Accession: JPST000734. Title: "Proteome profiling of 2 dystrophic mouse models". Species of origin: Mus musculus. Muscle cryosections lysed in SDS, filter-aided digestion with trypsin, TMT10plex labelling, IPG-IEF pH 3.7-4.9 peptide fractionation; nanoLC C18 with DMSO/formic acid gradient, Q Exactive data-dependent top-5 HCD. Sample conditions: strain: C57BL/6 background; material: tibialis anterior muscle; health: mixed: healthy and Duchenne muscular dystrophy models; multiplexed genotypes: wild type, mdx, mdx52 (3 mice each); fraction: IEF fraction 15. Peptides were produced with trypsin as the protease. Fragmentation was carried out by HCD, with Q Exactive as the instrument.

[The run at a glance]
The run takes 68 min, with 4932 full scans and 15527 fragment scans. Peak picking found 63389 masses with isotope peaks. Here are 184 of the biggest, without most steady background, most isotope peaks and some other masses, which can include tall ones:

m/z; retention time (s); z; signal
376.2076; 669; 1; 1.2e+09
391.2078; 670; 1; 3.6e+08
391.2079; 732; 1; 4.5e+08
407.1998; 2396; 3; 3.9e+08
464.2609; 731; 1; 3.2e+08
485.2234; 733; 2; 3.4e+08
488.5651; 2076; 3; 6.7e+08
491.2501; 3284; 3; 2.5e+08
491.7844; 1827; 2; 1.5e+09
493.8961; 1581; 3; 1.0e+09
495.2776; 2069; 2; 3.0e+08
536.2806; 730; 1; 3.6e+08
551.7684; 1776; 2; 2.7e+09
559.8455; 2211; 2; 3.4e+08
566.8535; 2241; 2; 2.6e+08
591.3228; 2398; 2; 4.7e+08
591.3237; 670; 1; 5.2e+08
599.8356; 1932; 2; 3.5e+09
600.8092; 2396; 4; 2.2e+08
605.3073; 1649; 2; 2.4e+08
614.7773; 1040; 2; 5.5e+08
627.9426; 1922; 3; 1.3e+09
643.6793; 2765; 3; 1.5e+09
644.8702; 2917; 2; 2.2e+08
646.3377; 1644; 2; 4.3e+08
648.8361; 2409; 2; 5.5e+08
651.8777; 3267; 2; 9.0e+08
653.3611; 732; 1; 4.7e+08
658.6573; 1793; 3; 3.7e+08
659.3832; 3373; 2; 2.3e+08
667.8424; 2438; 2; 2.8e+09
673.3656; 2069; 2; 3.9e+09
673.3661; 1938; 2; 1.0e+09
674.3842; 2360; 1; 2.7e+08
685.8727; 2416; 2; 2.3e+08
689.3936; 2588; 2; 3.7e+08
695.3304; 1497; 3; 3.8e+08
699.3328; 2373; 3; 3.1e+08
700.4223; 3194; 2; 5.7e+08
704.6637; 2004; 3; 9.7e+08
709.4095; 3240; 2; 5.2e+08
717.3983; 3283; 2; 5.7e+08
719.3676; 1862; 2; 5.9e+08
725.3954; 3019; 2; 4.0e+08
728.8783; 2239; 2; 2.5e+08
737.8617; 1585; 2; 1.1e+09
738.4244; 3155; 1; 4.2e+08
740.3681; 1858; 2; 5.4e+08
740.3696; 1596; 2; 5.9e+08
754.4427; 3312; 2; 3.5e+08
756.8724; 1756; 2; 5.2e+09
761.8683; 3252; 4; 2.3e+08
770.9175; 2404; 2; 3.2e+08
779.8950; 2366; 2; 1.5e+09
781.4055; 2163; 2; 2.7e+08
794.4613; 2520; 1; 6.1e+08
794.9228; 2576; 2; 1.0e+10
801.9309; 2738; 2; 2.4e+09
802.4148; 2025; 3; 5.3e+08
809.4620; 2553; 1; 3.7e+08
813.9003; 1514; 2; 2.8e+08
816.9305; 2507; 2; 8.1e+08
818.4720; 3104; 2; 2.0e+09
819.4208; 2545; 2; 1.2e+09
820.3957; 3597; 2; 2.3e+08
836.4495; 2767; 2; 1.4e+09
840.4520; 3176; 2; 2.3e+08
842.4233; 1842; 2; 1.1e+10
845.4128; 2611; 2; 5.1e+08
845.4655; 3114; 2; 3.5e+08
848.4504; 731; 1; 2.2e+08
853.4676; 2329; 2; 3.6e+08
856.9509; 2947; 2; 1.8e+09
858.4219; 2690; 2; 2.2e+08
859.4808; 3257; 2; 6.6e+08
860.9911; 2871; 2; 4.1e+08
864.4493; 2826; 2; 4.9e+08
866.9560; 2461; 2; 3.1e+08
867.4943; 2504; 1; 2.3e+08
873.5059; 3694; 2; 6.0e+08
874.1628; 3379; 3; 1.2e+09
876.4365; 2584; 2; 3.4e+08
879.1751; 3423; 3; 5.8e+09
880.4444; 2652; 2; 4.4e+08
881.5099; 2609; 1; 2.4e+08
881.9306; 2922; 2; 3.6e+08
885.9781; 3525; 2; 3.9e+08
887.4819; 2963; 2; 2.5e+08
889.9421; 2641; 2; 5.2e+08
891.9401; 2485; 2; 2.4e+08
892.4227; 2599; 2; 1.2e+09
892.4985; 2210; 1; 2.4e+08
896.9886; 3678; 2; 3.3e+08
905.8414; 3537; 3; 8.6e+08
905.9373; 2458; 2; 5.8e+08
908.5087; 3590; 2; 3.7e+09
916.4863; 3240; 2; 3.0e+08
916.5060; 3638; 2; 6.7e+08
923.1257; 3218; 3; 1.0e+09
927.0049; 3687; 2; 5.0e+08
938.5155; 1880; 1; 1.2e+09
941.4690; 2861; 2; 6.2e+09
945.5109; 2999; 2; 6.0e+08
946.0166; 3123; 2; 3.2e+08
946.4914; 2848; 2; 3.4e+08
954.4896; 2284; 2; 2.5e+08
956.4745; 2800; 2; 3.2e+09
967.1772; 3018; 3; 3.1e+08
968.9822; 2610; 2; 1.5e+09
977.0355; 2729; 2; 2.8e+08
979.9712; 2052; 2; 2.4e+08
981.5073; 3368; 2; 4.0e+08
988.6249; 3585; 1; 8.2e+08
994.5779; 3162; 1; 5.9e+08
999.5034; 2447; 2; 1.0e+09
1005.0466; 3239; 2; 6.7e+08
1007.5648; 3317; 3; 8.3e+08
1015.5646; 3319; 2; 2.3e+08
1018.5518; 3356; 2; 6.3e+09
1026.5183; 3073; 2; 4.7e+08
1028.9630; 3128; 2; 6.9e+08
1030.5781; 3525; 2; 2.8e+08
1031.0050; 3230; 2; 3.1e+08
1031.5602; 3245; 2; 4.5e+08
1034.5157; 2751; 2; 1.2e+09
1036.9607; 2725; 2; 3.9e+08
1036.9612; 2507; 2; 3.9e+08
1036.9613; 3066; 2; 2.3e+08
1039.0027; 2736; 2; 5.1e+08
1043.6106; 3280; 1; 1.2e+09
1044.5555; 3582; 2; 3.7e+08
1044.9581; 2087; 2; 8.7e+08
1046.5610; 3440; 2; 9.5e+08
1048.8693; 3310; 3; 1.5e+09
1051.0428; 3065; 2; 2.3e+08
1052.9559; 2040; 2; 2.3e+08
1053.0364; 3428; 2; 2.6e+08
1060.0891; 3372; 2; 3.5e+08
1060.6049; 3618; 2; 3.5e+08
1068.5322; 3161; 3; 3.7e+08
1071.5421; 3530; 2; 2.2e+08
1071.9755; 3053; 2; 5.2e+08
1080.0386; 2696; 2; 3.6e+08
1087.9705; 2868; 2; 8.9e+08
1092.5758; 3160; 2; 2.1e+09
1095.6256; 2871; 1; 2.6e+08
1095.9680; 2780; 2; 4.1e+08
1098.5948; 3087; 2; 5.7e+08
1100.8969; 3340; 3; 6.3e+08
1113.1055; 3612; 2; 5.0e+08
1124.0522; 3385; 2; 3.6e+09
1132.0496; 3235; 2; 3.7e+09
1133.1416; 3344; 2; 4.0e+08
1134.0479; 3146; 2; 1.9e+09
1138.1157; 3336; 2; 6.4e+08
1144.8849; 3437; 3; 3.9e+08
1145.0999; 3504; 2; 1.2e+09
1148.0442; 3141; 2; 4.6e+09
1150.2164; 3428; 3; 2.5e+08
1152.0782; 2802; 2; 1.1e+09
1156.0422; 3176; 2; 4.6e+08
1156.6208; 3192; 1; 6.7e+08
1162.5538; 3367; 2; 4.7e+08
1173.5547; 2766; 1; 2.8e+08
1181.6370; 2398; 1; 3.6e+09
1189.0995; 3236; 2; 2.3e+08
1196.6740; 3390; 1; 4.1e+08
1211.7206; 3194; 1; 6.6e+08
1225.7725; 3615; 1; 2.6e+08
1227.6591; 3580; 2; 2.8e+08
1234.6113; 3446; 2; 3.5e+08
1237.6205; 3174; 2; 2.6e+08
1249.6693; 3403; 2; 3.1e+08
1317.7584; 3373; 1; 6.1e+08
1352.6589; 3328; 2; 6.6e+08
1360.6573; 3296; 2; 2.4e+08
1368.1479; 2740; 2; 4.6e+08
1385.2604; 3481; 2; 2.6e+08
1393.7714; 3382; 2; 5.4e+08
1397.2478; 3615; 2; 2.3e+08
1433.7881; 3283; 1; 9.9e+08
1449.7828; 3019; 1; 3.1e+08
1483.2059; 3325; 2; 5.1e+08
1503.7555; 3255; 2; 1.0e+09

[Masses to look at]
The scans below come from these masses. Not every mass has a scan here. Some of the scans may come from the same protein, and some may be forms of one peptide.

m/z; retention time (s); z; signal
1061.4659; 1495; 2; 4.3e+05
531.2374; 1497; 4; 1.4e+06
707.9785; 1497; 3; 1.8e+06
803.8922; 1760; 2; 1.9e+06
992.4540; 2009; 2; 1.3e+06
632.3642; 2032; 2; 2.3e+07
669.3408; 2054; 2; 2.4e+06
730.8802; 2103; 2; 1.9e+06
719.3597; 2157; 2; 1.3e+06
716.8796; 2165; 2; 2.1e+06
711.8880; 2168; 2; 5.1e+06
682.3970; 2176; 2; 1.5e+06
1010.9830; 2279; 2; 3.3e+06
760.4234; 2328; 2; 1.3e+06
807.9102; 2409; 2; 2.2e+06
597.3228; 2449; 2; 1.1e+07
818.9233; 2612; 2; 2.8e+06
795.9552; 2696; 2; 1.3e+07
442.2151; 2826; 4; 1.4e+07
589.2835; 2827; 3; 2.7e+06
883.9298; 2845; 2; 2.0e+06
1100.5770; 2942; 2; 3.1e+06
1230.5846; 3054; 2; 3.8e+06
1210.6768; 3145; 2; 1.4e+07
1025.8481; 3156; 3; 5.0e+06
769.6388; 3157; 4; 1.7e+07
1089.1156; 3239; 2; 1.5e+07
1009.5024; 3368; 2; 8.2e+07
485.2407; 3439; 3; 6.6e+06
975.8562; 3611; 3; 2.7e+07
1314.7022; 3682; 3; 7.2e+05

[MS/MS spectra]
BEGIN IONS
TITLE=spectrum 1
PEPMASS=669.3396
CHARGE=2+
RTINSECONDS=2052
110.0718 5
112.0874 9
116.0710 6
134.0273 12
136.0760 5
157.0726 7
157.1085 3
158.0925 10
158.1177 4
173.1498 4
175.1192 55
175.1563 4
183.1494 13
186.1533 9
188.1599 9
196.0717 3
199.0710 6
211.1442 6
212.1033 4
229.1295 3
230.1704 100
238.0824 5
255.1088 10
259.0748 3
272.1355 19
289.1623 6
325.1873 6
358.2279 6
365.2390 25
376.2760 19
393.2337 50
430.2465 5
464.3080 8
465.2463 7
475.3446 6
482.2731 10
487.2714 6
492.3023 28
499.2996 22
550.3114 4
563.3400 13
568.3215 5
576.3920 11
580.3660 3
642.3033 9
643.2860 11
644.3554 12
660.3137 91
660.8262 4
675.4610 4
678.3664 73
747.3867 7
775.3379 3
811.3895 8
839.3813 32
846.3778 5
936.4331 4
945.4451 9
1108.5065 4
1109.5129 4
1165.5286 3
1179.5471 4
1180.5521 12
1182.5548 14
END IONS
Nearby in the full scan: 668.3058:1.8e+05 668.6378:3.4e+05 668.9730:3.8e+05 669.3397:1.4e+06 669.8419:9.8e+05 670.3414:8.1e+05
Matched peaks: nothing assigned
Assignment: not identified

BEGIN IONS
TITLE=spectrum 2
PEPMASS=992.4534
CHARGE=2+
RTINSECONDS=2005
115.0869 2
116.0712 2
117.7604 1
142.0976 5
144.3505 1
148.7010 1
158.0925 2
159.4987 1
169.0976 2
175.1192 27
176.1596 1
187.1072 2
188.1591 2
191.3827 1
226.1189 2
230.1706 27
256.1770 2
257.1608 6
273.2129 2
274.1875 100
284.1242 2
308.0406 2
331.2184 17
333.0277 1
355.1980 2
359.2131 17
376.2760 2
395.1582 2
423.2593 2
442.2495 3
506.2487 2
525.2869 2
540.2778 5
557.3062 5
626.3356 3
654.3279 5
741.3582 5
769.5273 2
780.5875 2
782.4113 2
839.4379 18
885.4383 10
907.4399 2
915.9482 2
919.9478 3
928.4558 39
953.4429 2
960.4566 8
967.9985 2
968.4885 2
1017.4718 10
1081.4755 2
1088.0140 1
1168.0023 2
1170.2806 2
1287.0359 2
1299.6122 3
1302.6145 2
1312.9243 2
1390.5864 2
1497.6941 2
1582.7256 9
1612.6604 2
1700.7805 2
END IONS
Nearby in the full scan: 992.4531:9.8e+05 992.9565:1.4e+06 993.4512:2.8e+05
Matched peaks:
158.0925	y1-NH3
169.0976	internal PA
175.1192	y1
226.1189	internal PQ
230.1706	intact tag
256.1770	y2-H2O
257.1608	y2-NH3
274.1875	y2
284.1242	internal EGP
331.2184	a1
359.2131	b1
442.2495	b2-CH4SO
506.2487	b2
540.2778	y5-NH3
557.3062	y5
782.4113	y7
839.4379	y8
960.4566	precursor-CH4SO++
968.4885	y9
1081.4755	b7-CH4SO
Assignment: (tmt)-EM(ox)M(ox)ESFEGPQPADVR
Certainty: 99%
Not ruled out: none
From: RNA-binding protein 5 (Rbm5, Q91YE7)

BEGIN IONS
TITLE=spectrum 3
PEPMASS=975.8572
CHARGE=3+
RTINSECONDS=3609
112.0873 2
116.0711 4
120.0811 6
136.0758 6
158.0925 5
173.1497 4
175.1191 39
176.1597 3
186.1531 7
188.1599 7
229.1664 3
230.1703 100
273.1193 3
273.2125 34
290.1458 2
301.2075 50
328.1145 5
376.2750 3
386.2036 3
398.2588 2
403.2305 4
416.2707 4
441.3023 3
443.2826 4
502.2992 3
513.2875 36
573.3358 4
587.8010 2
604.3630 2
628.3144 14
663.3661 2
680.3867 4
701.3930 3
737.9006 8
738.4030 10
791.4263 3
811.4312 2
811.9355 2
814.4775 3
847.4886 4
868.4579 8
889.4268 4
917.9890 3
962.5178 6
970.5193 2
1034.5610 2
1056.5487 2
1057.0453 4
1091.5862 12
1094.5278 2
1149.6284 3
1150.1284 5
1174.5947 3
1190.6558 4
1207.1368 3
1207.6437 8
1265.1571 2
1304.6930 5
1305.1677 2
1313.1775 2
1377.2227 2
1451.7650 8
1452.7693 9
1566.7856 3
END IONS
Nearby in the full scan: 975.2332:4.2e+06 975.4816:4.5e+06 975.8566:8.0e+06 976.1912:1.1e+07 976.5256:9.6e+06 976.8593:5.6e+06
Matched peaks:
112.0873	Imm-R-NH3
120.0811	Imm-F
136.0758	Imm-Y
158.0925	y1-NH3
175.1191	y1
230.1703	intact tag
273.1193	y2-NH3
273.2125	a1
290.1458	y2
301.2075	b1
328.1145	internal PN(deam)D
386.2036	y3-NH3
398.2588	b2
403.2305	y3
502.2992	y4
513.2875	b3
573.3358	y5
628.3144	b4
680.3867	b8++
701.3930	y6
737.9006	b9++
738.4030	b9++ M+1
811.4312	b10++
811.9355	b10++ M+1
814.4775	y7
868.4579	b11++
889.4268	b6
917.9890	b12++
1034.5610	y9
1056.5487	b15++
1057.0453	b15++ M+1
1091.5862	y10
1149.6284	y18++
1150.1284	y18++ M+1
1190.6558	y11
1207.1368	y19++
1207.6437	y19++ M+1
1304.6930	y12
1313.1775	y21++
1451.7650	y13
1452.7693	y13 M+1
1566.7856	y14
Assignment: (tmt)-APN(deam)DFNLK(tmt)DFNVGGYIQAVLDR
Certainty: 99%
Not ruled out: none
From: Glycogen phosphorylase, muscle form (Pygm, Q9WUB3)

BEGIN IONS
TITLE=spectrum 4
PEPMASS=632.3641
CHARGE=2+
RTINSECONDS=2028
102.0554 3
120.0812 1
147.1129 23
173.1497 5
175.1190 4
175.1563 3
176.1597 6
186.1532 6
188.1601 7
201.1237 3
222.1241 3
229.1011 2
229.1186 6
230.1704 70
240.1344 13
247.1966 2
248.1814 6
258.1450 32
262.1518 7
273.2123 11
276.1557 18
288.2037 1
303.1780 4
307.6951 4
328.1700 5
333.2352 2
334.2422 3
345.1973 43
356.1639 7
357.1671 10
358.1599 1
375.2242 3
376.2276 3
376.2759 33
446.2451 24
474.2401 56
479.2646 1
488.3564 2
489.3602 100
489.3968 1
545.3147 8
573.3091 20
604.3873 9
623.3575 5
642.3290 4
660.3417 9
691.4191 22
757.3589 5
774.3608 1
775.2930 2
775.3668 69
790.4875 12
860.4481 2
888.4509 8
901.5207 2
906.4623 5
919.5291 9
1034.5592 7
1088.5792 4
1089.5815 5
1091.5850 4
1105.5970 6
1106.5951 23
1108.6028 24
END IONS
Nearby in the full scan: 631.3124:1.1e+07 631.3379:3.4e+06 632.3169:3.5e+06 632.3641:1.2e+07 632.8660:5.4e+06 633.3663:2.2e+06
Matched peaks:
102.0554	Imm-E
201.1237	internal EV-CO
229.1186	internal EV
230.1704	intact tag
345.1973	b1
376.2759	y1
446.2451	a2
474.2401	b2
489.3602	y2
545.3147	a3
573.3091	b3
604.3873	y3
623.3575	precursor-H2O++
642.3290	b4-H2O
660.3417	b4
691.4191	y4
757.3589	b5-H2O
775.3668	b5
790.4875	y5
888.4509	b6
901.5207	y6-H2O
919.5291	y6
Assignment: (tmt)-DEVSDLK(tmt)
Certainty: 99%
Not ruled out: none
From: Nebulin (Neb, A0A571BF58)

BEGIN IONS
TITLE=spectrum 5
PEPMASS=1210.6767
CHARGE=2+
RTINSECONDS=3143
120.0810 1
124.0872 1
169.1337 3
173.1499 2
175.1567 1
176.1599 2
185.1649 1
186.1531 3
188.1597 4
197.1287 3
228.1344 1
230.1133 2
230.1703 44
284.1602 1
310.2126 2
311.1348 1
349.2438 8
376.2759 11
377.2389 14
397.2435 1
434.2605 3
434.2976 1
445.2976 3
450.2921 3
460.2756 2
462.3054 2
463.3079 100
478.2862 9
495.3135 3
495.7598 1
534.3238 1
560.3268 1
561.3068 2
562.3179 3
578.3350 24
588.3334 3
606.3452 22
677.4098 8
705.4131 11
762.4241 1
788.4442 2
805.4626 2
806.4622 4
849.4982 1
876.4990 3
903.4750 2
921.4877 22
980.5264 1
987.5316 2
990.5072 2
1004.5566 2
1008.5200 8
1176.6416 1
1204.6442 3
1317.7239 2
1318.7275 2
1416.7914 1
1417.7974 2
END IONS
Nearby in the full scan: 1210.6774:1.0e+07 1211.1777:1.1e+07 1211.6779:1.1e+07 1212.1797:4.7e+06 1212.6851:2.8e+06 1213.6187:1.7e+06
Matched peaks:
120.0810	Imm-F
169.1337	internal PV-CO
197.1287	internal PV
228.1344	internal QV
230.1133	internal TQ
230.1703	intact tag
284.1602	internal SPV
310.2126	internal PVL
349.2438	a1
376.2759	y1
377.2389	b1
397.2435	internal SPVL
445.2976	y2-H2O
450.2921	a2
460.2756	b2-H2O
463.3079	y2
478.2862	b2
560.3268	y3-H2O
561.3068	y3-NH3
578.3350	y3
588.3334	b3-H2O
606.3452	b3
677.4098	y4
705.4131	b4
788.4442	b5-H2O
805.4626	y5
806.4622	b5
876.4990	y6
903.4750	b6-H2O
921.4877	b6
980.5264	a7
987.5316	y7-NH3
990.5072	b7-H2O
1004.5566	y7
1008.5200	b7
1176.6416	a9
1204.6442	b9
1317.7239	b10
1318.7275	b10 M+1
1416.7914	b11
1417.7974	b11 M+1
Assignment: (tmt)-FTQVTDSPVLVQAQVN(deam)SK(tmt)
Certainty: 99%
Not ruled out: none
From: Nebulin (Neb, A0A571BF58)

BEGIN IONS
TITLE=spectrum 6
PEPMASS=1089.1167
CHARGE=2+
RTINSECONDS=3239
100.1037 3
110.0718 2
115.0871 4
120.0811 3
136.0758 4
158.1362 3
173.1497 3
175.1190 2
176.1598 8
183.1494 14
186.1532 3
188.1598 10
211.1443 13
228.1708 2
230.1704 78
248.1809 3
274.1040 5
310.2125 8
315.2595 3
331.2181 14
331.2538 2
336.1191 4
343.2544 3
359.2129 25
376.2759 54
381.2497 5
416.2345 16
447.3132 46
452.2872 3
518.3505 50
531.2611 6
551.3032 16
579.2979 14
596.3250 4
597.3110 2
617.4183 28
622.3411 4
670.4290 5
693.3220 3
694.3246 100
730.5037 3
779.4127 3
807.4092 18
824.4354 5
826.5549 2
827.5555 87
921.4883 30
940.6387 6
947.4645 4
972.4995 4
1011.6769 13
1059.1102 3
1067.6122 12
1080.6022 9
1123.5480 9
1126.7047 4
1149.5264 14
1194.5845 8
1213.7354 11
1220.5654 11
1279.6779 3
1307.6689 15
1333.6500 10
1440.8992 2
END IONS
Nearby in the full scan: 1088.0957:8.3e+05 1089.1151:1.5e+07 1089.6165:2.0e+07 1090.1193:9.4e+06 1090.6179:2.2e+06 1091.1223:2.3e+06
Matched peaks:
136.0758	Imm-Y
183.1494	internal IP-CO
211.1443	internal IP
230.1704	intact tag
274.1040	internal SDA
310.2125	internal PIV
331.2181	a1
336.1191	internal GYD
359.2129	b1
376.2759	y1
381.2497	internal PIVA
416.2345	b2
447.3132	y2
452.2872	internal PIVAA
518.3505	y3
551.3032	a3
579.2979	b3
617.4183	y4
694.3246	b4
730.5037	y5
779.4127	a5
807.4092	b5
827.5555	y6
940.6387	y7
1011.6769	y8
1126.7047	y9
1213.7354	y10
Assignment: (tmt)-EGYDLRSDAIPIVAAK(tmt) via the M+1 peak
Certainty: 90%
Not ruled out: none
From: Nebulin (Neb, A0A571BF58)

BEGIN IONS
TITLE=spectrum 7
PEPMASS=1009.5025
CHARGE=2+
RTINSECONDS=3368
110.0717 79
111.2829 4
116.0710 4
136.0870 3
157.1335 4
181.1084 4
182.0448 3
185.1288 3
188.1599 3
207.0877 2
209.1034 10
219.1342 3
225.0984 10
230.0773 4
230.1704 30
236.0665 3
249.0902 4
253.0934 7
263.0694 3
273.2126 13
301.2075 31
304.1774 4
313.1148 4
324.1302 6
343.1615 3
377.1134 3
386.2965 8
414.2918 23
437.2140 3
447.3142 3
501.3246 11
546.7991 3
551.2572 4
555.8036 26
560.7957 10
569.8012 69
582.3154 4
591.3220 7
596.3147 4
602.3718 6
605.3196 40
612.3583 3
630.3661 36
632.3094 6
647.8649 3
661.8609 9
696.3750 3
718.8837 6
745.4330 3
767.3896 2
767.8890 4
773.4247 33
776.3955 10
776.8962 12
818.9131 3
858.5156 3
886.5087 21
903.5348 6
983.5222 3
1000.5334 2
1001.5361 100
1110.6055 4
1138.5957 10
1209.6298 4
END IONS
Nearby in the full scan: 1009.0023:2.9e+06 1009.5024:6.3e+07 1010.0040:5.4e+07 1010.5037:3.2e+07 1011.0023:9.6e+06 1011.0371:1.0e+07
Matched peaks: nothing assigned
Assignment: no peptide assigned

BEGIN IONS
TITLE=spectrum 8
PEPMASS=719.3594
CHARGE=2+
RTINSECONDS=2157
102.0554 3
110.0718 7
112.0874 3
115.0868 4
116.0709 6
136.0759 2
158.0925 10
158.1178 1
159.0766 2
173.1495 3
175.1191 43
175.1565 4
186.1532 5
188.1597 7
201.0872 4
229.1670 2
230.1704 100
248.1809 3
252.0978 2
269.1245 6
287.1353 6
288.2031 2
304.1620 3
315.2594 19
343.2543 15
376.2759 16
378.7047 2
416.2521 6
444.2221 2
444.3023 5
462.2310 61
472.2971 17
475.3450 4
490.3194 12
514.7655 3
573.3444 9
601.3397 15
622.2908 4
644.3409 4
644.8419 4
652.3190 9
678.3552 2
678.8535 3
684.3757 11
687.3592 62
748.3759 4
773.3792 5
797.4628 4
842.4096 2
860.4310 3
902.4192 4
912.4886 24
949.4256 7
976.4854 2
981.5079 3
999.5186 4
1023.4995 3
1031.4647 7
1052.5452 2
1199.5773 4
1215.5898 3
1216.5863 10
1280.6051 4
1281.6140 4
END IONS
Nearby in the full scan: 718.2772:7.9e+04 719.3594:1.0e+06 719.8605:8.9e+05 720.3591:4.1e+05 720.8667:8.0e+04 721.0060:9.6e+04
Matched peaks:
102.0554	Imm-E
112.0874	Imm-R-NH3
158.0925	y1-NH3
175.1191	y1
230.1704	intact tag
287.1353	y2-NH3
304.1620	y2
315.2594	a1
343.2543	b1
444.2221	y4-H2O
444.3023	a2
462.2310	y4
472.2971	b2
573.3444	a3
601.3397	b3
684.3757	b4-CH4SO
687.3592	precursor-CH4SO++
748.3759	b4
773.3792	y7-CH4SO
797.4628	b5-CH4SO
902.4192	y8-CH4SO
912.4886	b6-CH4SO
976.4854	b6
999.5186	b7-CH4SO
1031.4647	y9-CH4SO
Assignment: (tmt)-IEEM(ox)LDSAER
Certainty: 99%
Not ruled out: none
From: Double-strand break repair protein MRE11 (Mre11, Q61216)

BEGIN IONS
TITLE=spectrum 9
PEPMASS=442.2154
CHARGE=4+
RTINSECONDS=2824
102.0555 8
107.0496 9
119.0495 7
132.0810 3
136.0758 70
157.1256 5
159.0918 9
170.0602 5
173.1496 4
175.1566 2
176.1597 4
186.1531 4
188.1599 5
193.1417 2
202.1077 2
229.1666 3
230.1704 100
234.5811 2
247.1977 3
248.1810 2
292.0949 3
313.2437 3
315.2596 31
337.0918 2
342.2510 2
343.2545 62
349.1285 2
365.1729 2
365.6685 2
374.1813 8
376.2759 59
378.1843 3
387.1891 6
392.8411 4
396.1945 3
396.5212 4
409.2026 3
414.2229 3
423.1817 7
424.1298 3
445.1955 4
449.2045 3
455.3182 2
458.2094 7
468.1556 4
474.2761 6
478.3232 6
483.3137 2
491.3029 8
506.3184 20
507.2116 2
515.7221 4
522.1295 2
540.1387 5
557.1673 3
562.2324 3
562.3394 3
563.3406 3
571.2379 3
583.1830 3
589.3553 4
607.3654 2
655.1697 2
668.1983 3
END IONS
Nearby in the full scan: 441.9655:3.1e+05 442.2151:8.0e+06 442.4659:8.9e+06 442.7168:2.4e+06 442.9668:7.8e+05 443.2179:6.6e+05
Matched peaks:
102.0555	Imm-E
136.0758	Imm-Y
159.0918	Imm-W
230.1704	intact tag
315.2596	a1
343.2545	b1
376.2759	y1
449.2045	y5-H2O++
458.2094	y5++
474.2761	y2-NH3
478.3232	a2
491.3029	y2
506.3184	b2
507.2116	y6-NH3++
515.7221	y6++
540.1387	internal DWE(ca)A
562.3394	y3
571.2379	y7-H2O++
589.3553	b3-H2O
607.3654	b3
Assignment: (tmt)-LYTEDWEADK(tmt), carrying a calcium ion in place of two protons (+37.947 Da) at an undetermined site
Certainty: 90%
Not ruled out: none
From: Nebulin (Neb, A0A571BF58)

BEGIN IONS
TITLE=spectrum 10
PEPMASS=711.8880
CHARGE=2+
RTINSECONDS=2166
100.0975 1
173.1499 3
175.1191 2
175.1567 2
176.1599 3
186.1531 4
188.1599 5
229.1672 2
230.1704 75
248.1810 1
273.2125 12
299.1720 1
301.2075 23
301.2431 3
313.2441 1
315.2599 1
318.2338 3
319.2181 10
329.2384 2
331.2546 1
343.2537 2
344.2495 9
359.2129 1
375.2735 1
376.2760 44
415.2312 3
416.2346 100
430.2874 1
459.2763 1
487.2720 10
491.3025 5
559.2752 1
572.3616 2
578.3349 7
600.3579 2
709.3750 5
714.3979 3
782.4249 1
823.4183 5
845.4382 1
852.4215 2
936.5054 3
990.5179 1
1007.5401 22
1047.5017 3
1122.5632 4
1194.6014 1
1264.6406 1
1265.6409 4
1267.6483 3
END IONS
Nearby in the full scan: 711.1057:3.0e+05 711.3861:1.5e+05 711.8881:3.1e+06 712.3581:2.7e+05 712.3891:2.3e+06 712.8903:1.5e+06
Matched peaks:
230.1704	intact tag
273.2125	a1
299.1720	internal AIN
301.2075	b1
376.2760	y1
416.2346	b2
459.2763	a3
487.2720	b3
491.3025	y2
572.3616	a4
578.3349	y3
600.3579	b4
709.3750	y4
714.3979	b5
823.4183	y5
845.4382	b6
936.5054	y6
990.5179	y7-NH3
1007.5401	y7
1047.5017	b8
1122.5632	y8
Assignment: (tmt)-AN(deam)AINMSDK(tmt)
Certainty: 99%
Not ruled out: none
From: Nebulin (Neb, A0A571BF58)

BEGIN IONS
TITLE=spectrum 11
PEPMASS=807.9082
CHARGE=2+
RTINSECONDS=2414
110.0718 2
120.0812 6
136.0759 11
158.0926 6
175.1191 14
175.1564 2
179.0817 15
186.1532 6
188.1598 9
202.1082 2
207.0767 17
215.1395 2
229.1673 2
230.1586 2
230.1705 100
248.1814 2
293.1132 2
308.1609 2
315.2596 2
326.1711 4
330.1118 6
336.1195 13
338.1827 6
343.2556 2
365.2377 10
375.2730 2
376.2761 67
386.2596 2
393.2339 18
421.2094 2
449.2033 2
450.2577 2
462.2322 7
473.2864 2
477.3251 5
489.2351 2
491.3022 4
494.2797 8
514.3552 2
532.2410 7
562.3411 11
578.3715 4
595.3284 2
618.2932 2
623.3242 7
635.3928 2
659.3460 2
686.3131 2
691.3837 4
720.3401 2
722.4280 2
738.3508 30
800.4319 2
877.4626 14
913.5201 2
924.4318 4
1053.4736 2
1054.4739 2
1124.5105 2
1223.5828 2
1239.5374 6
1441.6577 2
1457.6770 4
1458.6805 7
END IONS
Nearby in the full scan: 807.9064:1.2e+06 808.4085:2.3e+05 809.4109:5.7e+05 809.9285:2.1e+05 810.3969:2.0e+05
Relative to scan 9, this peptide measures about 151.03 Da lighter. Shared peaks include that scan's y1, y2 and y3.
Matched peaks:
136.0759	Imm-Y
230.1705	intact tag
365.2377	a1
376.2761	y1
393.2339	b1
491.3022	y2
494.2797	b2
562.3411	y3
595.3284	a3
623.3242	b3
691.3837	y4
720.3401	b4-H2O
738.3508	b4
877.4626	y5
924.4318	b5
1053.4736	b6
1054.4739	b6 M+1
1124.5105	b7
1239.5374	b8
Assignment: (tmt)-YTEDWEADK(tmt)
Certainty: 99%
Not ruled out: none
From: Nebulin (Neb, A0A571BF58)

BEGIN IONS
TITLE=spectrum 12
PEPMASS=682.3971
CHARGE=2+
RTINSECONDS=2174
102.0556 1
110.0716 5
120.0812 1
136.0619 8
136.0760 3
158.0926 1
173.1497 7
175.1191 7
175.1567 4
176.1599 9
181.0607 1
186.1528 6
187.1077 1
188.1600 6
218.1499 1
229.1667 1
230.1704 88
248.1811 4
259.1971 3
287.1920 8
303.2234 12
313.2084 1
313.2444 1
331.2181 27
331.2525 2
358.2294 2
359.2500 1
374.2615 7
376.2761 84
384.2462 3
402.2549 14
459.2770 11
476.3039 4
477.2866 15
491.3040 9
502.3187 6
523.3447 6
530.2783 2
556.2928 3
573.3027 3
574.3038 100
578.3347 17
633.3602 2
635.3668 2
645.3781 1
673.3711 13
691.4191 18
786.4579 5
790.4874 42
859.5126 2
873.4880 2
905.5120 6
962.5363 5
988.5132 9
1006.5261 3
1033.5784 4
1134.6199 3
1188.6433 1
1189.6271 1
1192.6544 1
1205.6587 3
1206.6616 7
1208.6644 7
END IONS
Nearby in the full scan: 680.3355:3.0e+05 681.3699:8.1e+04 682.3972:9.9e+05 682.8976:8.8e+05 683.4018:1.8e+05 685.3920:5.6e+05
Matched peaks:
230.1704	intact tag
303.2234	a1
331.2181	b1
359.2500	y1-NH3
374.2615	a2
376.2761	y1
384.2462	b2-H2O
402.2549	b2
459.2770	b3
491.3040	y2
556.2928	b4-H2O
574.3038	b4
578.3347	y3
645.3781	a5
673.3711	b5
691.4191	y4
786.4579	b6
790.4874	y5
873.4880	b7
905.5120	y6
962.5363	y7
988.5132	b8
1033.5784	y8
Assignment: (tmt)-TAGN(deam)VLSDK(tmt)
Certainty: 99%
Not ruled out: none
From: Nebulin (Neb, A0A571BF58)

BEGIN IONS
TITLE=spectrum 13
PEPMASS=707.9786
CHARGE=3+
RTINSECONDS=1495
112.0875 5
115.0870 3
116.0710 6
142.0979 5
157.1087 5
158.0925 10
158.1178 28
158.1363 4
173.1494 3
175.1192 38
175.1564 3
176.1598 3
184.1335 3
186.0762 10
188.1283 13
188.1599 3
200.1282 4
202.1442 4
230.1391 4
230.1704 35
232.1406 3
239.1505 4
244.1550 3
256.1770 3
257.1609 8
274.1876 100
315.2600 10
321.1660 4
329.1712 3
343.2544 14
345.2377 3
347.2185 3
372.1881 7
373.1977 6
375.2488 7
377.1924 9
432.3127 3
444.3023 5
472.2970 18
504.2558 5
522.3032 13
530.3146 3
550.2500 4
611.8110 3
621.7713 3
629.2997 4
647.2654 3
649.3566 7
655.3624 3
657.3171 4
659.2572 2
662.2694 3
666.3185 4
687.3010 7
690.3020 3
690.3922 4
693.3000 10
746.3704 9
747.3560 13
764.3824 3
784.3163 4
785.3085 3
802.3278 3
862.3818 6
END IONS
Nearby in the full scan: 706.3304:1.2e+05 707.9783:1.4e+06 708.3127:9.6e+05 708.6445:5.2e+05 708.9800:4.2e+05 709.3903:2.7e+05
Matched peaks:
112.0875	Imm-R-NH3
157.1087	y1-H2O
158.0925	y1-NH3
175.1192	y1
230.1704	intact tag
256.1770	y2-H2O
257.1609	y2-NH3
274.1876	y2
315.2600	a1
343.2544	b1
372.1881	y3-NH3
444.3023	a2
472.2970	b2
530.3146	internal K(tmt)GD
611.8110	y9++
629.2997	b6++
693.3000	y6
747.3560	b4
Assignment: (tmt)-IEC(cam)DDK(tmt)GDGSC(cam)DVR with a calcium ion in place of two protons (+37.947 Da); the site is not settled
Certainty: 90%
Not ruled out: none
From: Filamin-C (Flnc, Q8VHX6) (or a close relative)

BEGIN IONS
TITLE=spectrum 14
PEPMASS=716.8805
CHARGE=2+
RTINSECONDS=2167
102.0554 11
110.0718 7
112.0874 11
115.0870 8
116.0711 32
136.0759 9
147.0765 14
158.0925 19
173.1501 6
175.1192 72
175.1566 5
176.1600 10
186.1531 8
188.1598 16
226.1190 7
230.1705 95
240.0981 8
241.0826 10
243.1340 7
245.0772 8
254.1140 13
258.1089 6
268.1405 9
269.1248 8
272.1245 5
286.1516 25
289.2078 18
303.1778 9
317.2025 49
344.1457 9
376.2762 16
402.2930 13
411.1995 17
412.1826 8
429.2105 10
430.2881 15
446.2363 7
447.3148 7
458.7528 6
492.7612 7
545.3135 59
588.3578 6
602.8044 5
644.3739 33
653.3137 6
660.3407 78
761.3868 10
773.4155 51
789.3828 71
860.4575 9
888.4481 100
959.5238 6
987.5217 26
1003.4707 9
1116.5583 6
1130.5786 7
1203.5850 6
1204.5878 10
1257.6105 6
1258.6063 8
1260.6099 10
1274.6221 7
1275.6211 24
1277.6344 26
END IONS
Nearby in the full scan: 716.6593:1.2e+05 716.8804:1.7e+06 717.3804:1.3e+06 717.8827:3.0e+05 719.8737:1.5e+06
Matched peaks:
102.0554	Imm-E
112.0874	Imm-R-NH3
158.0925	y1-NH3
175.1192	y1
230.1705	intact tag
243.1340	internal VE(me)
245.0772	internal DE
254.1140	internal E(me)Q-H2O
272.1245	internal E(me)Q
286.1516	y2-NH3
289.2078	a1
303.1778	y2
317.2025	b1
344.1457	internal IDD
402.2930	a2
429.2105	y3-NH3
430.2881	b2
446.2363	y3
545.3135	b3
644.3739	y5
660.3407	b4
761.3868	a5
773.4155	y6
789.3828	b5
860.4575	a6
888.4481	b6
959.5238	a7
987.5217	b7
1003.4707	y8
1116.5583	y9
1130.5786	b8
Assignment: (tmt)-SIDDEVVE(me)QR
Certainty: 90%
Not ruled out: none
From: 5'-AMP-activated protein kinase catalytic subunit alpha-2 (Prkaa2, Q8BRK8)

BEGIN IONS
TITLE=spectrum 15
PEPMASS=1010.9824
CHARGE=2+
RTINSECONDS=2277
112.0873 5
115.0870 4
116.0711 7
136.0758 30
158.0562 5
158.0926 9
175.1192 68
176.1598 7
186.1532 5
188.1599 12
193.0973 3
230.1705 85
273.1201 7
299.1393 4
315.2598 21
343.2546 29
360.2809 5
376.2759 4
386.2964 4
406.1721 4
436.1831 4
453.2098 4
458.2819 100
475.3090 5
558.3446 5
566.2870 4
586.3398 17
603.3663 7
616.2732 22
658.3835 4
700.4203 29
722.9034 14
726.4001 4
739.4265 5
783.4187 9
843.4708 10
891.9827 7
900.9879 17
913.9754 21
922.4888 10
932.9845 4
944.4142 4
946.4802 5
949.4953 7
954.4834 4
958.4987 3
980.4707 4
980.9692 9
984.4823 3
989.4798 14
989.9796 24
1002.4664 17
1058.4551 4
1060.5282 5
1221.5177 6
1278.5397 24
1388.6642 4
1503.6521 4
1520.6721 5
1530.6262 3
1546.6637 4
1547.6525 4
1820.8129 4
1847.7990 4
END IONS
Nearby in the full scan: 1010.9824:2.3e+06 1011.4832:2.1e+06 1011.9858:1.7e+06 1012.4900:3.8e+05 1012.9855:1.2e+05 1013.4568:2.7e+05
Matched peaks:
112.0873	Imm-R-NH3
136.0758	Imm-Y
158.0926	y1-NH3
175.1192	y1
230.1705	intact tag
273.1201	y2-NH3
315.2598	a1
343.2546	b1
406.1721	internal GYNA
436.1831	y3-NH3
453.2098	y3
458.2819	b2
566.2870	b8-NH3++
616.2732	y4
726.4001	b4-NH3
783.4187	b5-NH3
944.4142	y7
946.4802	b6-NH3
1002.4664	precursor-NH3++
1058.4551	y8
1060.5282	b7-NH3
1221.5177	y9
1278.5397	y10
1388.6642	b10-NH3
1546.6637	y12-NH3
Assignment: (tmt)-LDQ(deam)RGYNAQEYYDR
Certainty: 90%
Not ruled out: none
From: Glycogen phosphorylase, muscle form (Pygm, Q9WUB3)

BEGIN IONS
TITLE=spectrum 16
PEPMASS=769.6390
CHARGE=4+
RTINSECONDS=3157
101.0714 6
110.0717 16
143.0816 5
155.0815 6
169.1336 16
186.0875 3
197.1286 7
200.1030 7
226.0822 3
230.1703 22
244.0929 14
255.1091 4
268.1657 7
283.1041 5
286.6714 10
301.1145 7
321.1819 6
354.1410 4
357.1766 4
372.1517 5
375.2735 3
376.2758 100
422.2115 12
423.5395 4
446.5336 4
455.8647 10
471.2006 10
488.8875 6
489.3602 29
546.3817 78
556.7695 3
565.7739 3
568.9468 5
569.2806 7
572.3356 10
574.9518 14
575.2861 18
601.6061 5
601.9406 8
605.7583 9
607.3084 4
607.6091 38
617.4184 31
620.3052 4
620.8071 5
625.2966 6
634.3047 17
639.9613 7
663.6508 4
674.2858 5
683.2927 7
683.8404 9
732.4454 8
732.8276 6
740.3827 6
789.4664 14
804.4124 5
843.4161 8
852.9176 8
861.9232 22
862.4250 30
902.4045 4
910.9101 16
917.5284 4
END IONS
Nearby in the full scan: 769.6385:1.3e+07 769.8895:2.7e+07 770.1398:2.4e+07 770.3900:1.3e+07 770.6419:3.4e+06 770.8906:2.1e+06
Matched peaks:
101.0714	Imm-Q
110.0717	Imm-H
143.0816	internal AA
169.1336	internal PV-CO
186.0875	internal GAG
197.1286	internal PV
200.1030	internal AAG
230.1703	intact tag
244.0929	internal QD
268.1657	internal PVA
286.6714	b3++
301.1145	internal GAGD
321.1819	b4-H3PO4++
357.1766	internal LQD
376.2758	y1
422.2115	b6-H3PO4++
455.8647	b9+++
471.2006	b6++
488.8875	b10+++
489.3602	y2
546.3817	y3
565.7739	b8-H3PO4++
572.3356	b3
605.7583	b8-H2O++
607.6091	b13+++
617.4184	y4
634.3047	b9-H3PO4++
639.9613	b14+++
674.2858	b9-H2O++
683.2927	b9++
683.8404	b10-H3PO4++
732.4454	y5
732.8276	b10++
740.3827	b11-H3PO4++
789.4664	y6
804.4124	b12-H3PO4++
843.4161	b6-H3PO4
861.9232	b13-H3PO4++
862.4250	b13-H3PO4++ M+1
902.4045	b13-NH3++
910.9101	b13++
917.5284	y8
Assignment: (tmt)-RADS(ph)SDWTHVLQDPVAAGAGDAGLK(tmt)
Certainty: 85%
Not ruled out: (tmt)-RADSS(ph)DWTHVLQDPVAAGAGDAGLK(tmt) (confidence 10%)
The site of the modification is ambiguous.
From: Junctional sarcoplasmic reticulum protein 1 (Jsrp1, Q3MI48)

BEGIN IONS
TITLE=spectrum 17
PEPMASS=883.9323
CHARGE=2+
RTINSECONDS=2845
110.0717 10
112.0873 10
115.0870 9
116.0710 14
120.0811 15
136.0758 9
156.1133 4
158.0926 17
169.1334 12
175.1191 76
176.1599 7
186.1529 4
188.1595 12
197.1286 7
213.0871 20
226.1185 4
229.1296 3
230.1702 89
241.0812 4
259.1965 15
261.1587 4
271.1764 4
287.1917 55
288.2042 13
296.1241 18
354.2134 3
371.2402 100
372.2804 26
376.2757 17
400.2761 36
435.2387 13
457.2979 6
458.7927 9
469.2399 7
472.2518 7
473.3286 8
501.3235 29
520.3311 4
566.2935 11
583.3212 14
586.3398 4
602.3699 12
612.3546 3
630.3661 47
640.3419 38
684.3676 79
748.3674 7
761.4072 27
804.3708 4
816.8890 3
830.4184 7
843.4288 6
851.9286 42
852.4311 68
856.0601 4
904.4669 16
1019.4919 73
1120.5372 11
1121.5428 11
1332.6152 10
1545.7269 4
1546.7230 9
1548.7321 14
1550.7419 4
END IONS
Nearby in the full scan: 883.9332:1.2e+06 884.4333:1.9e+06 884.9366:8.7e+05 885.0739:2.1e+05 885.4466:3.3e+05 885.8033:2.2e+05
Matched peaks:
112.0873	Imm-R-NH3
158.0926	y1-NH3
175.1191	y1
230.1702	intact tag
259.1965	a1
271.1764	y2-NH3
287.1917	b1
288.2042	y2
371.2402	y3-CH4SO
372.2804	a2
400.2761	b2
435.2387	y3
473.3286	a3
501.3235	b3
583.3212	y5-CH4SO
602.3699	a4
612.3546	b4-H2O
630.3661	b4
684.3676	y6-CH4SO
748.3674	y6
761.4072	b5
851.9286	precursor-CH4SO++
852.4311	precursor-CH4SO++ M+1
904.4669	b6
1019.4919	b7
1120.5372	b8
1121.5428	b8 M+1
1332.6152	b10
Assignment: (tmt)-GLTEME(me)DTPDM(ox)LR
Certainty: 90%
Not ruled out: none
From: Nebulin (Neb, A0A571BF58)

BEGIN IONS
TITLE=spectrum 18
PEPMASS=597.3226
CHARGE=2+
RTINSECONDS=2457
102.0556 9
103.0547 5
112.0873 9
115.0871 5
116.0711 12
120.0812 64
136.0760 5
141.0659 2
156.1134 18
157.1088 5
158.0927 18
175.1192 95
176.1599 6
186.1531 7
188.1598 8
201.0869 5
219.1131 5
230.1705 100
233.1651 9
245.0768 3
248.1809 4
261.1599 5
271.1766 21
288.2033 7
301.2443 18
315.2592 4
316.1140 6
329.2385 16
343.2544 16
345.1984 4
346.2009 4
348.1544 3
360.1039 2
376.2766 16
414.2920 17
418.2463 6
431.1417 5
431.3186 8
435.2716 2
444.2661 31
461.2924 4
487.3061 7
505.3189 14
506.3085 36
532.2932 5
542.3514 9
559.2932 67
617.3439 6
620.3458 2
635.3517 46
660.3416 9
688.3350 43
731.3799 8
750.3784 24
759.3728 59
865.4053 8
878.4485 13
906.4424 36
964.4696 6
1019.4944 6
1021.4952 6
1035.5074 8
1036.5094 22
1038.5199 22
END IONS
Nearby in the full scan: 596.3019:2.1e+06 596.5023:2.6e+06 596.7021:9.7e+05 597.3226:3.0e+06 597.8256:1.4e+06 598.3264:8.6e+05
Matched peaks:
102.0556	Imm-E
112.0873	Imm-R-NH3
120.0812	Imm-F
157.1088	y1-H2O
158.0927	y1-NH3
175.1192	y1
201.0869	internal EA
219.1131	internal AF
230.1705	intact tag
233.1651	internal FI-CO
245.0768	internal DE
261.1599	internal FI
271.1766	y2-NH3
288.2033	y2
301.2443	a1
316.1140	internal DEA
329.2385	b1
348.1544	internal EAF
360.1039	internal DDE
418.2463	y3-NH3
431.1417	internal DDEA
435.2716	y3
444.2661	b2
506.3085	y4
559.2932	b3
617.3439	y5-H2O
635.3517	y5
660.3416	a4
688.3350	b4
731.3799	a5
750.3784	y6
759.3728	b5
865.4053	y7
878.4485	a6
906.4424	b6
Assignment: (tmt)-VDDEAFIR
Certainty: 99%
Not ruled out: none
From: Glycogen phosphorylase, muscle form (Pygm, Q9WUB3) (or a close relative)

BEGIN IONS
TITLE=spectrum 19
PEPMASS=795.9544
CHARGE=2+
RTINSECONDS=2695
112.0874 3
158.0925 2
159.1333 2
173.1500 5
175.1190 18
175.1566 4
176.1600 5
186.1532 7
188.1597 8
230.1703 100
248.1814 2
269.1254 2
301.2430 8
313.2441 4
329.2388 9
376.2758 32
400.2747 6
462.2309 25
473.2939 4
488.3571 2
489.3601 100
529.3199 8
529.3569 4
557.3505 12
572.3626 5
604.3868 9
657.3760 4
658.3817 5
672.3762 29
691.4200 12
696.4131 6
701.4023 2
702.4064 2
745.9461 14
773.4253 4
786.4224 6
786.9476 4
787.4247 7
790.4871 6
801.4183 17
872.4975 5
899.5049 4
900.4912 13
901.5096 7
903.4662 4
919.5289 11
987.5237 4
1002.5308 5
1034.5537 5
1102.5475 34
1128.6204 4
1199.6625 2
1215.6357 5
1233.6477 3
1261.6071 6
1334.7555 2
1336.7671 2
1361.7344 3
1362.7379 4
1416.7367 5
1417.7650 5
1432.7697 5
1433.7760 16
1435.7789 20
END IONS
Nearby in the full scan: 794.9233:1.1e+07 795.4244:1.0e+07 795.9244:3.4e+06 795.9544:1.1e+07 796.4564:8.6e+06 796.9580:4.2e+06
Against scan 4, this peptide measures about 327.18 Da heavier. The peaks in common include scan 4's y1, y2, y3, y4, y5 and y6. Shifted by that mass: that scan's b1 to 672.3762 (b3 here), b2 to 801.4183 (b4 here), b3 to 900.4912 (b5 here), b4 to 987.5237 (b6 here), b5 to 1102.5475 (b7 here).
Matched peaks:
230.1703	intact tag
301.2430	a1
329.2388	b1
376.2758	y1
489.3601	y2
529.3569	a2
557.3505	b2
604.3868	y3
672.3762	b3
691.4200	y4
773.4253	a4
786.9476	precursor-H2O++
790.4871	y5
801.4183	b4
872.4975	a5
900.4912	b5
919.5289	y6
987.5237	b6
1034.5537	y7
1102.5475	b7
1215.6357	b8
Assignment: (tmt)-VK(succ)DEVSDLK(tmt)
Certainty: 90%
Not ruled out: none
From: Nebulin (Neb, A0A571BF58)

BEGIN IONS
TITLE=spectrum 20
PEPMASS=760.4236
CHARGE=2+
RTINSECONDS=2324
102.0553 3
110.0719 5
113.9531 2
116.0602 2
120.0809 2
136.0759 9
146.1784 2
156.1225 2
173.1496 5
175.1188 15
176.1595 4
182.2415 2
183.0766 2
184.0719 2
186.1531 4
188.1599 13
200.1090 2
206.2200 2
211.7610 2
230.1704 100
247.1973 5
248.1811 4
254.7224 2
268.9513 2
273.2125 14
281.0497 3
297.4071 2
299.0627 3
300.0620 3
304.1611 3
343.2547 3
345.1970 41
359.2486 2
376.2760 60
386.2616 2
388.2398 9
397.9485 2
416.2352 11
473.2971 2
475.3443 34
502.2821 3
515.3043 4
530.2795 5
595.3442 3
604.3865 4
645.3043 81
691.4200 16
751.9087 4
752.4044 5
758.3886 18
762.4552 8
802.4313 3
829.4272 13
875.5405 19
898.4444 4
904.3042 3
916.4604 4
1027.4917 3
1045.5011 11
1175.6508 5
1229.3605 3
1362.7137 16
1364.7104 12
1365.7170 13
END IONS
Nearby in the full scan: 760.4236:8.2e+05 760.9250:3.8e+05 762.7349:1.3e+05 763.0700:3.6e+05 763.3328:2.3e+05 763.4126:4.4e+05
Matched peaks:
102.0553	Imm-E
230.1704	intact tag
345.1970	b1
359.2486	y1-NH3
376.2760	y1
388.2398	a2
416.2352	b2
475.3443	y2
502.2821	a3
530.2795	b3
604.3865	y3
645.3043	b4
691.4200	y4
751.9087	precursor-NH3++
752.4044	precursor-NH3++ M+1
758.3886	b5
762.4552	y5
829.4272	b6
875.5405	y6
898.4444	b7-H2O
916.4604	b7
1027.4917	b8-H2O
1045.5011	b8
1175.6508	y9
Assignment: (tmt)-DANN(deam)LASEVK(tmt)
Certainty: 99%
Not ruled out: none
From: Nebulin (Neb, A0A571BF58)

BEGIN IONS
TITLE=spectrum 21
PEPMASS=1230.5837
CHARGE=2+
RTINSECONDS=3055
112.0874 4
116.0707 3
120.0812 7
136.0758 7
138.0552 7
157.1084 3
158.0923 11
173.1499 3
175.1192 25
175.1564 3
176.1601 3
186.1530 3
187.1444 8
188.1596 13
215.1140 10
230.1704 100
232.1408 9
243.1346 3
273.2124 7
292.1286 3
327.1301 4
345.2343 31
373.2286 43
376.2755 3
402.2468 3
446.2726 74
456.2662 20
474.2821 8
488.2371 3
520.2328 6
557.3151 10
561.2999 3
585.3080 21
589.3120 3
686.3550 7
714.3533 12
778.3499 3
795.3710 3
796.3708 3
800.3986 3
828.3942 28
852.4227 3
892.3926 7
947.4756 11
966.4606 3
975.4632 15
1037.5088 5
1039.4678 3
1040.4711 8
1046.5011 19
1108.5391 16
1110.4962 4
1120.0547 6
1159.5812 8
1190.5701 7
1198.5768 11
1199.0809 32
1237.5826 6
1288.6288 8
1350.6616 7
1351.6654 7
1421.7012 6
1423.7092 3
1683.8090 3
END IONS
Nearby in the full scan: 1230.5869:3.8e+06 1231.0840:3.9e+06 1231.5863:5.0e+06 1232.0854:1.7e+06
Matched peaks:
112.0874	Imm-R-NH3
120.0812	Imm-F
136.0758	Imm-Y
157.1084	y1-H2O
158.0923	y1-NH3
175.1192	y1
215.1140	y2-NH3
230.1704	intact tag
232.1408	y2
345.2343	a1
373.2286	b1
446.2726	y4
456.2662	b2-CH4SO
561.2999	y5
585.3080	b3-CH4SO
714.3533	b4-CH4SO
778.3499	b4
828.3942	b5-CH4SO
852.4227	y7
892.3926	b5
966.4606	y8
975.4632	b6-CH4SO
1037.5088	y9
1039.4678	b6
1046.5011	b7-CH4SO
1108.5391	y10
1110.4962	b7
1159.5812	b8-CH4SO
1198.5768	precursor-CH4SO++
1237.5826	y11
1288.6288	b9-CH4SO
1350.6616	y12
1351.6654	y12 M+1
1421.7012	y13
Assignment: (tmt)-E(me)M(ox)EENFALEAANYQDTIGR
Certainty: 80%
Not ruled out: (tmt)-EM(ox)EE(me)NFALEAANYQDTIGR (confidence 5%); (tmt)-EM(ox)E(me)ENFALEAANYQDTIGR (confidence 5%)
The site of the modification is ambiguous.
From: Vimentin (Vim, P20152)

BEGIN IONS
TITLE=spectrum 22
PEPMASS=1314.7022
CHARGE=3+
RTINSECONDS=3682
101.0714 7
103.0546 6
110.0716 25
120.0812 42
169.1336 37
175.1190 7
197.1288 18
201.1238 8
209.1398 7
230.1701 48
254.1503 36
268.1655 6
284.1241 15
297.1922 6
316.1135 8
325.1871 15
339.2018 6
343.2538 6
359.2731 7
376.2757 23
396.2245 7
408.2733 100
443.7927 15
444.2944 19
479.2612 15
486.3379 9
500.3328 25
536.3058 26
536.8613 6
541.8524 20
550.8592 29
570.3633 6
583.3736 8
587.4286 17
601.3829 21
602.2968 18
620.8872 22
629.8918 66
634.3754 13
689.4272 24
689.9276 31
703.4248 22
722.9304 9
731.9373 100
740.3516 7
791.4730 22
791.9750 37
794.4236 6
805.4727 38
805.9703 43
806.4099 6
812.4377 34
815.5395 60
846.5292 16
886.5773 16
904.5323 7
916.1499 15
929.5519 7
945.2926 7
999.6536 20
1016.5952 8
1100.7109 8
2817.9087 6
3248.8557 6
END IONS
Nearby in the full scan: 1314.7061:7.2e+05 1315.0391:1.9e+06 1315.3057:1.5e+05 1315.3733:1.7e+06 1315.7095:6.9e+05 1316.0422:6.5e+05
Matched peaks:
101.0714	Imm-Q
110.0716	Imm-H
120.0812	Imm-F
169.1336	internal PV-CO
197.1288	internal PV
230.1701	intact tag
254.1503	internal PVG
316.1135	internal ADE
325.1871	internal PVGA
396.2245	internal PVGAA
408.2733	b3++
443.7927	b4++
500.3328	b5++
541.8524	b6-H2O++
550.8592	b6++
587.4286	b1
601.3829	b7++
620.8872	b8-H2O++
629.8918	b8++
703.4248	b9++
722.9304	b10-H2O++
731.9373	b10++
740.3516	y7
805.4727	b11++
805.9703	b11++ M+1
815.5395	b3
886.5773	b4
999.6536	b5
1100.7109	b6
Assignment: (tmt)-K(tmt)LDALTTGFGFPVGAATLADEVGVDVAQHVAEDLG
Certainty: 90%
Not ruled out: none
From: Trifunctional enzyme subunit alpha, mitochondrial (Hadha, Q8BMS1)

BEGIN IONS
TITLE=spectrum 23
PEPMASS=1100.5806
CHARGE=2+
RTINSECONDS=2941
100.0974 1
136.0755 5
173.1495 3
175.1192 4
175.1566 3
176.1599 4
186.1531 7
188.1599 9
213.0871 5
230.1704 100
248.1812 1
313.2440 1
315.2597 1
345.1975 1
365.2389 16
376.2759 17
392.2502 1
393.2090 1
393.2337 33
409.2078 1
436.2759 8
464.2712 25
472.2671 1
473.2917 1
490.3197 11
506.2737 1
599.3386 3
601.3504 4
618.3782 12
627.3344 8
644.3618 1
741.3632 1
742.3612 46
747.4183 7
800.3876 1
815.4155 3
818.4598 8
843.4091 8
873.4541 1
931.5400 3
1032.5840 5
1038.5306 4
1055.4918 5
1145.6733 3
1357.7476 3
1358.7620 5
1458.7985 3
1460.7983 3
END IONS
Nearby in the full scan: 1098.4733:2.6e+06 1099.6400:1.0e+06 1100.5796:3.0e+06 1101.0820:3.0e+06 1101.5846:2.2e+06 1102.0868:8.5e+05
Matched peaks:
136.0755	Imm-Y
213.0871	internal PD
230.1704	intact tag
365.2389	a1
376.2759	y1
393.2337	b1
436.2759	a2
464.2712	b2
473.2917	y2-NH3
490.3197	y2
599.3386	a3
601.3504	y3-NH3
618.3782	y3
627.3344	b3
742.3612	b4
747.4183	y4
815.4155	a5
818.4598	y5
843.4091	b5
931.5400	y6
1032.5840	y7
1055.4918	b7
1145.6733	y8
1357.7476	y10
1358.7620	y10 M+1
1458.7985	y11
Assignment: (tmt)-YAYDTPDLTLAEQNK(tmt)
Certainty: 99%
Not ruled out: none
From: Nebulin (Neb, A0A571BF58)

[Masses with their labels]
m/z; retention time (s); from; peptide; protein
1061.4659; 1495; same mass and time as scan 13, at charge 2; (tmt)-IEC(cam)DDK(tmt)GDGSC(cam)DVR and a calcium ion in place of two protons (+37.947 Da), position not fixed by the fragments; Flnc (or a close relative)
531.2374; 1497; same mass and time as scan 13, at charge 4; (tmt)-IEC(cam)DDK(tmt)GDGSC(cam)DVR with a calcium ion in place of two protons (+37.947 Da); the site is not settled; Flnc (or a close relative)
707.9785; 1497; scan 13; (tmt)-IEC(cam)DDK(tmt)GDGSC(cam)DVR, carrying a calcium ion in place of two protons (+37.947 Da) at an undetermined site; Flnc (or a close relative)
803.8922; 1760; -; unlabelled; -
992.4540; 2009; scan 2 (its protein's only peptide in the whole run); (tmt)-EM(ox)M(ox)ESFEGPQPADVR; Rbm5 (rests on one peptide)
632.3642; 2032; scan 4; (tmt)-DEVSDLK(tmt); Neb
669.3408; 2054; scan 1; unlabelled; -
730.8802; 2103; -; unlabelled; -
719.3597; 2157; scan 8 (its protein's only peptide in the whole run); (tmt)-IEEM(ox)LDSAER; Mre11 (rests on one peptide)
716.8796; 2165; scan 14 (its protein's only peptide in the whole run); (tmt)-SIDDEVVE(me)QR; Prkaa2 (rests on one peptide)
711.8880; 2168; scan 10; (tmt)-AN(deam)AINMSDK(tmt); Neb
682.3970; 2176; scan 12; (tmt)-TAGN(deam)VLSDK(tmt); Neb
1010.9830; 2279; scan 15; (tmt)-LDQ(deam)RGYNAQEYYDR; Pygm
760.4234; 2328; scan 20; (tmt)-DANN(deam)LASEVK(tmt); Neb
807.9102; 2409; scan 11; (tmt)-YTEDWEADK(tmt); Neb
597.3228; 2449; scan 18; (tmt)-VDDEAFIR; Pygm (or a close relative)
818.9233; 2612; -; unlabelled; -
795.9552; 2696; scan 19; (tmt)-VK(succ)DEVSDLK(tmt); Neb
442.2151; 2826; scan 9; (tmt)-LYTEDWEADK(tmt) with a calcium ion in place of two protons (+37.947 Da); the site is not settled; Neb
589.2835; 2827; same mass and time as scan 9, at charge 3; (tmt)-LYTEDWEADK(tmt) with a calcium ion in place of two protons (+37.947 Da); the site is not settled; Neb
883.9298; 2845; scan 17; (tmt)-GLTEME(me)DTPDM(ox)LR; Neb
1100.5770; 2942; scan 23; (tmt)-YAYDTPDLTLAEQNK(tmt); Neb
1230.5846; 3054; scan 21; (tmt)-E(me)M(ox)EENFALEAANYQDTIGR (site uncertain); Vim
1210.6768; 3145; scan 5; (tmt)-FTQVTDSPVLVQAQVN(deam)SK(tmt); Neb
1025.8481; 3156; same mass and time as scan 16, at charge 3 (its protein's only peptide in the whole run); (tmt)-RADS(ph)SDWTHVLQDPVAAGAGDAGLK(tmt) (site uncertain); Jsrp1 (rests on one peptide)
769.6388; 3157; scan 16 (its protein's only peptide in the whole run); (tmt)-RADS(ph)SDWTHVLQDPVAAGAGDAGLK(tmt) (site uncertain); Jsrp1 (rests on one peptide)
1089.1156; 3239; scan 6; (tmt)-EGYDLRSDAIPIVAAK(tmt) via the M+1 peak; Neb
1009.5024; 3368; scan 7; unlabelled; -
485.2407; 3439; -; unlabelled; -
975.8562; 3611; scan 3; (tmt)-APN(deam)DFNLK(tmt)DFNVGGYIQAVLDR; Pygm
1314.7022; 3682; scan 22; (tmt)-K(tmt)LDALTTGFGFPVGAATLADEVGVDVAQHVAEDLG; Hadha

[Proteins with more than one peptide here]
- Scans 3, 15 and 18: 3 peptides of Glycogen phosphorylase, muscle form (Pygm, Q9WUB3). These scans cover residues 249-270, 526-533 and 722-735 of its 842 residues. 1 of the peptides could also come from a close relative.
- Scans 4, 5, 6, 9, 10, 11, 12, 17, 19, 20 and 23: 11 peptides of Nebulin (Neb, A0A571BF58). These scans cover residues 201-210, 372-380, 497-514, 2013-2021, 3492-3507, 6073-6087, 6262-6270, 6581-6590 and 6745-6757 of its 7523 residues.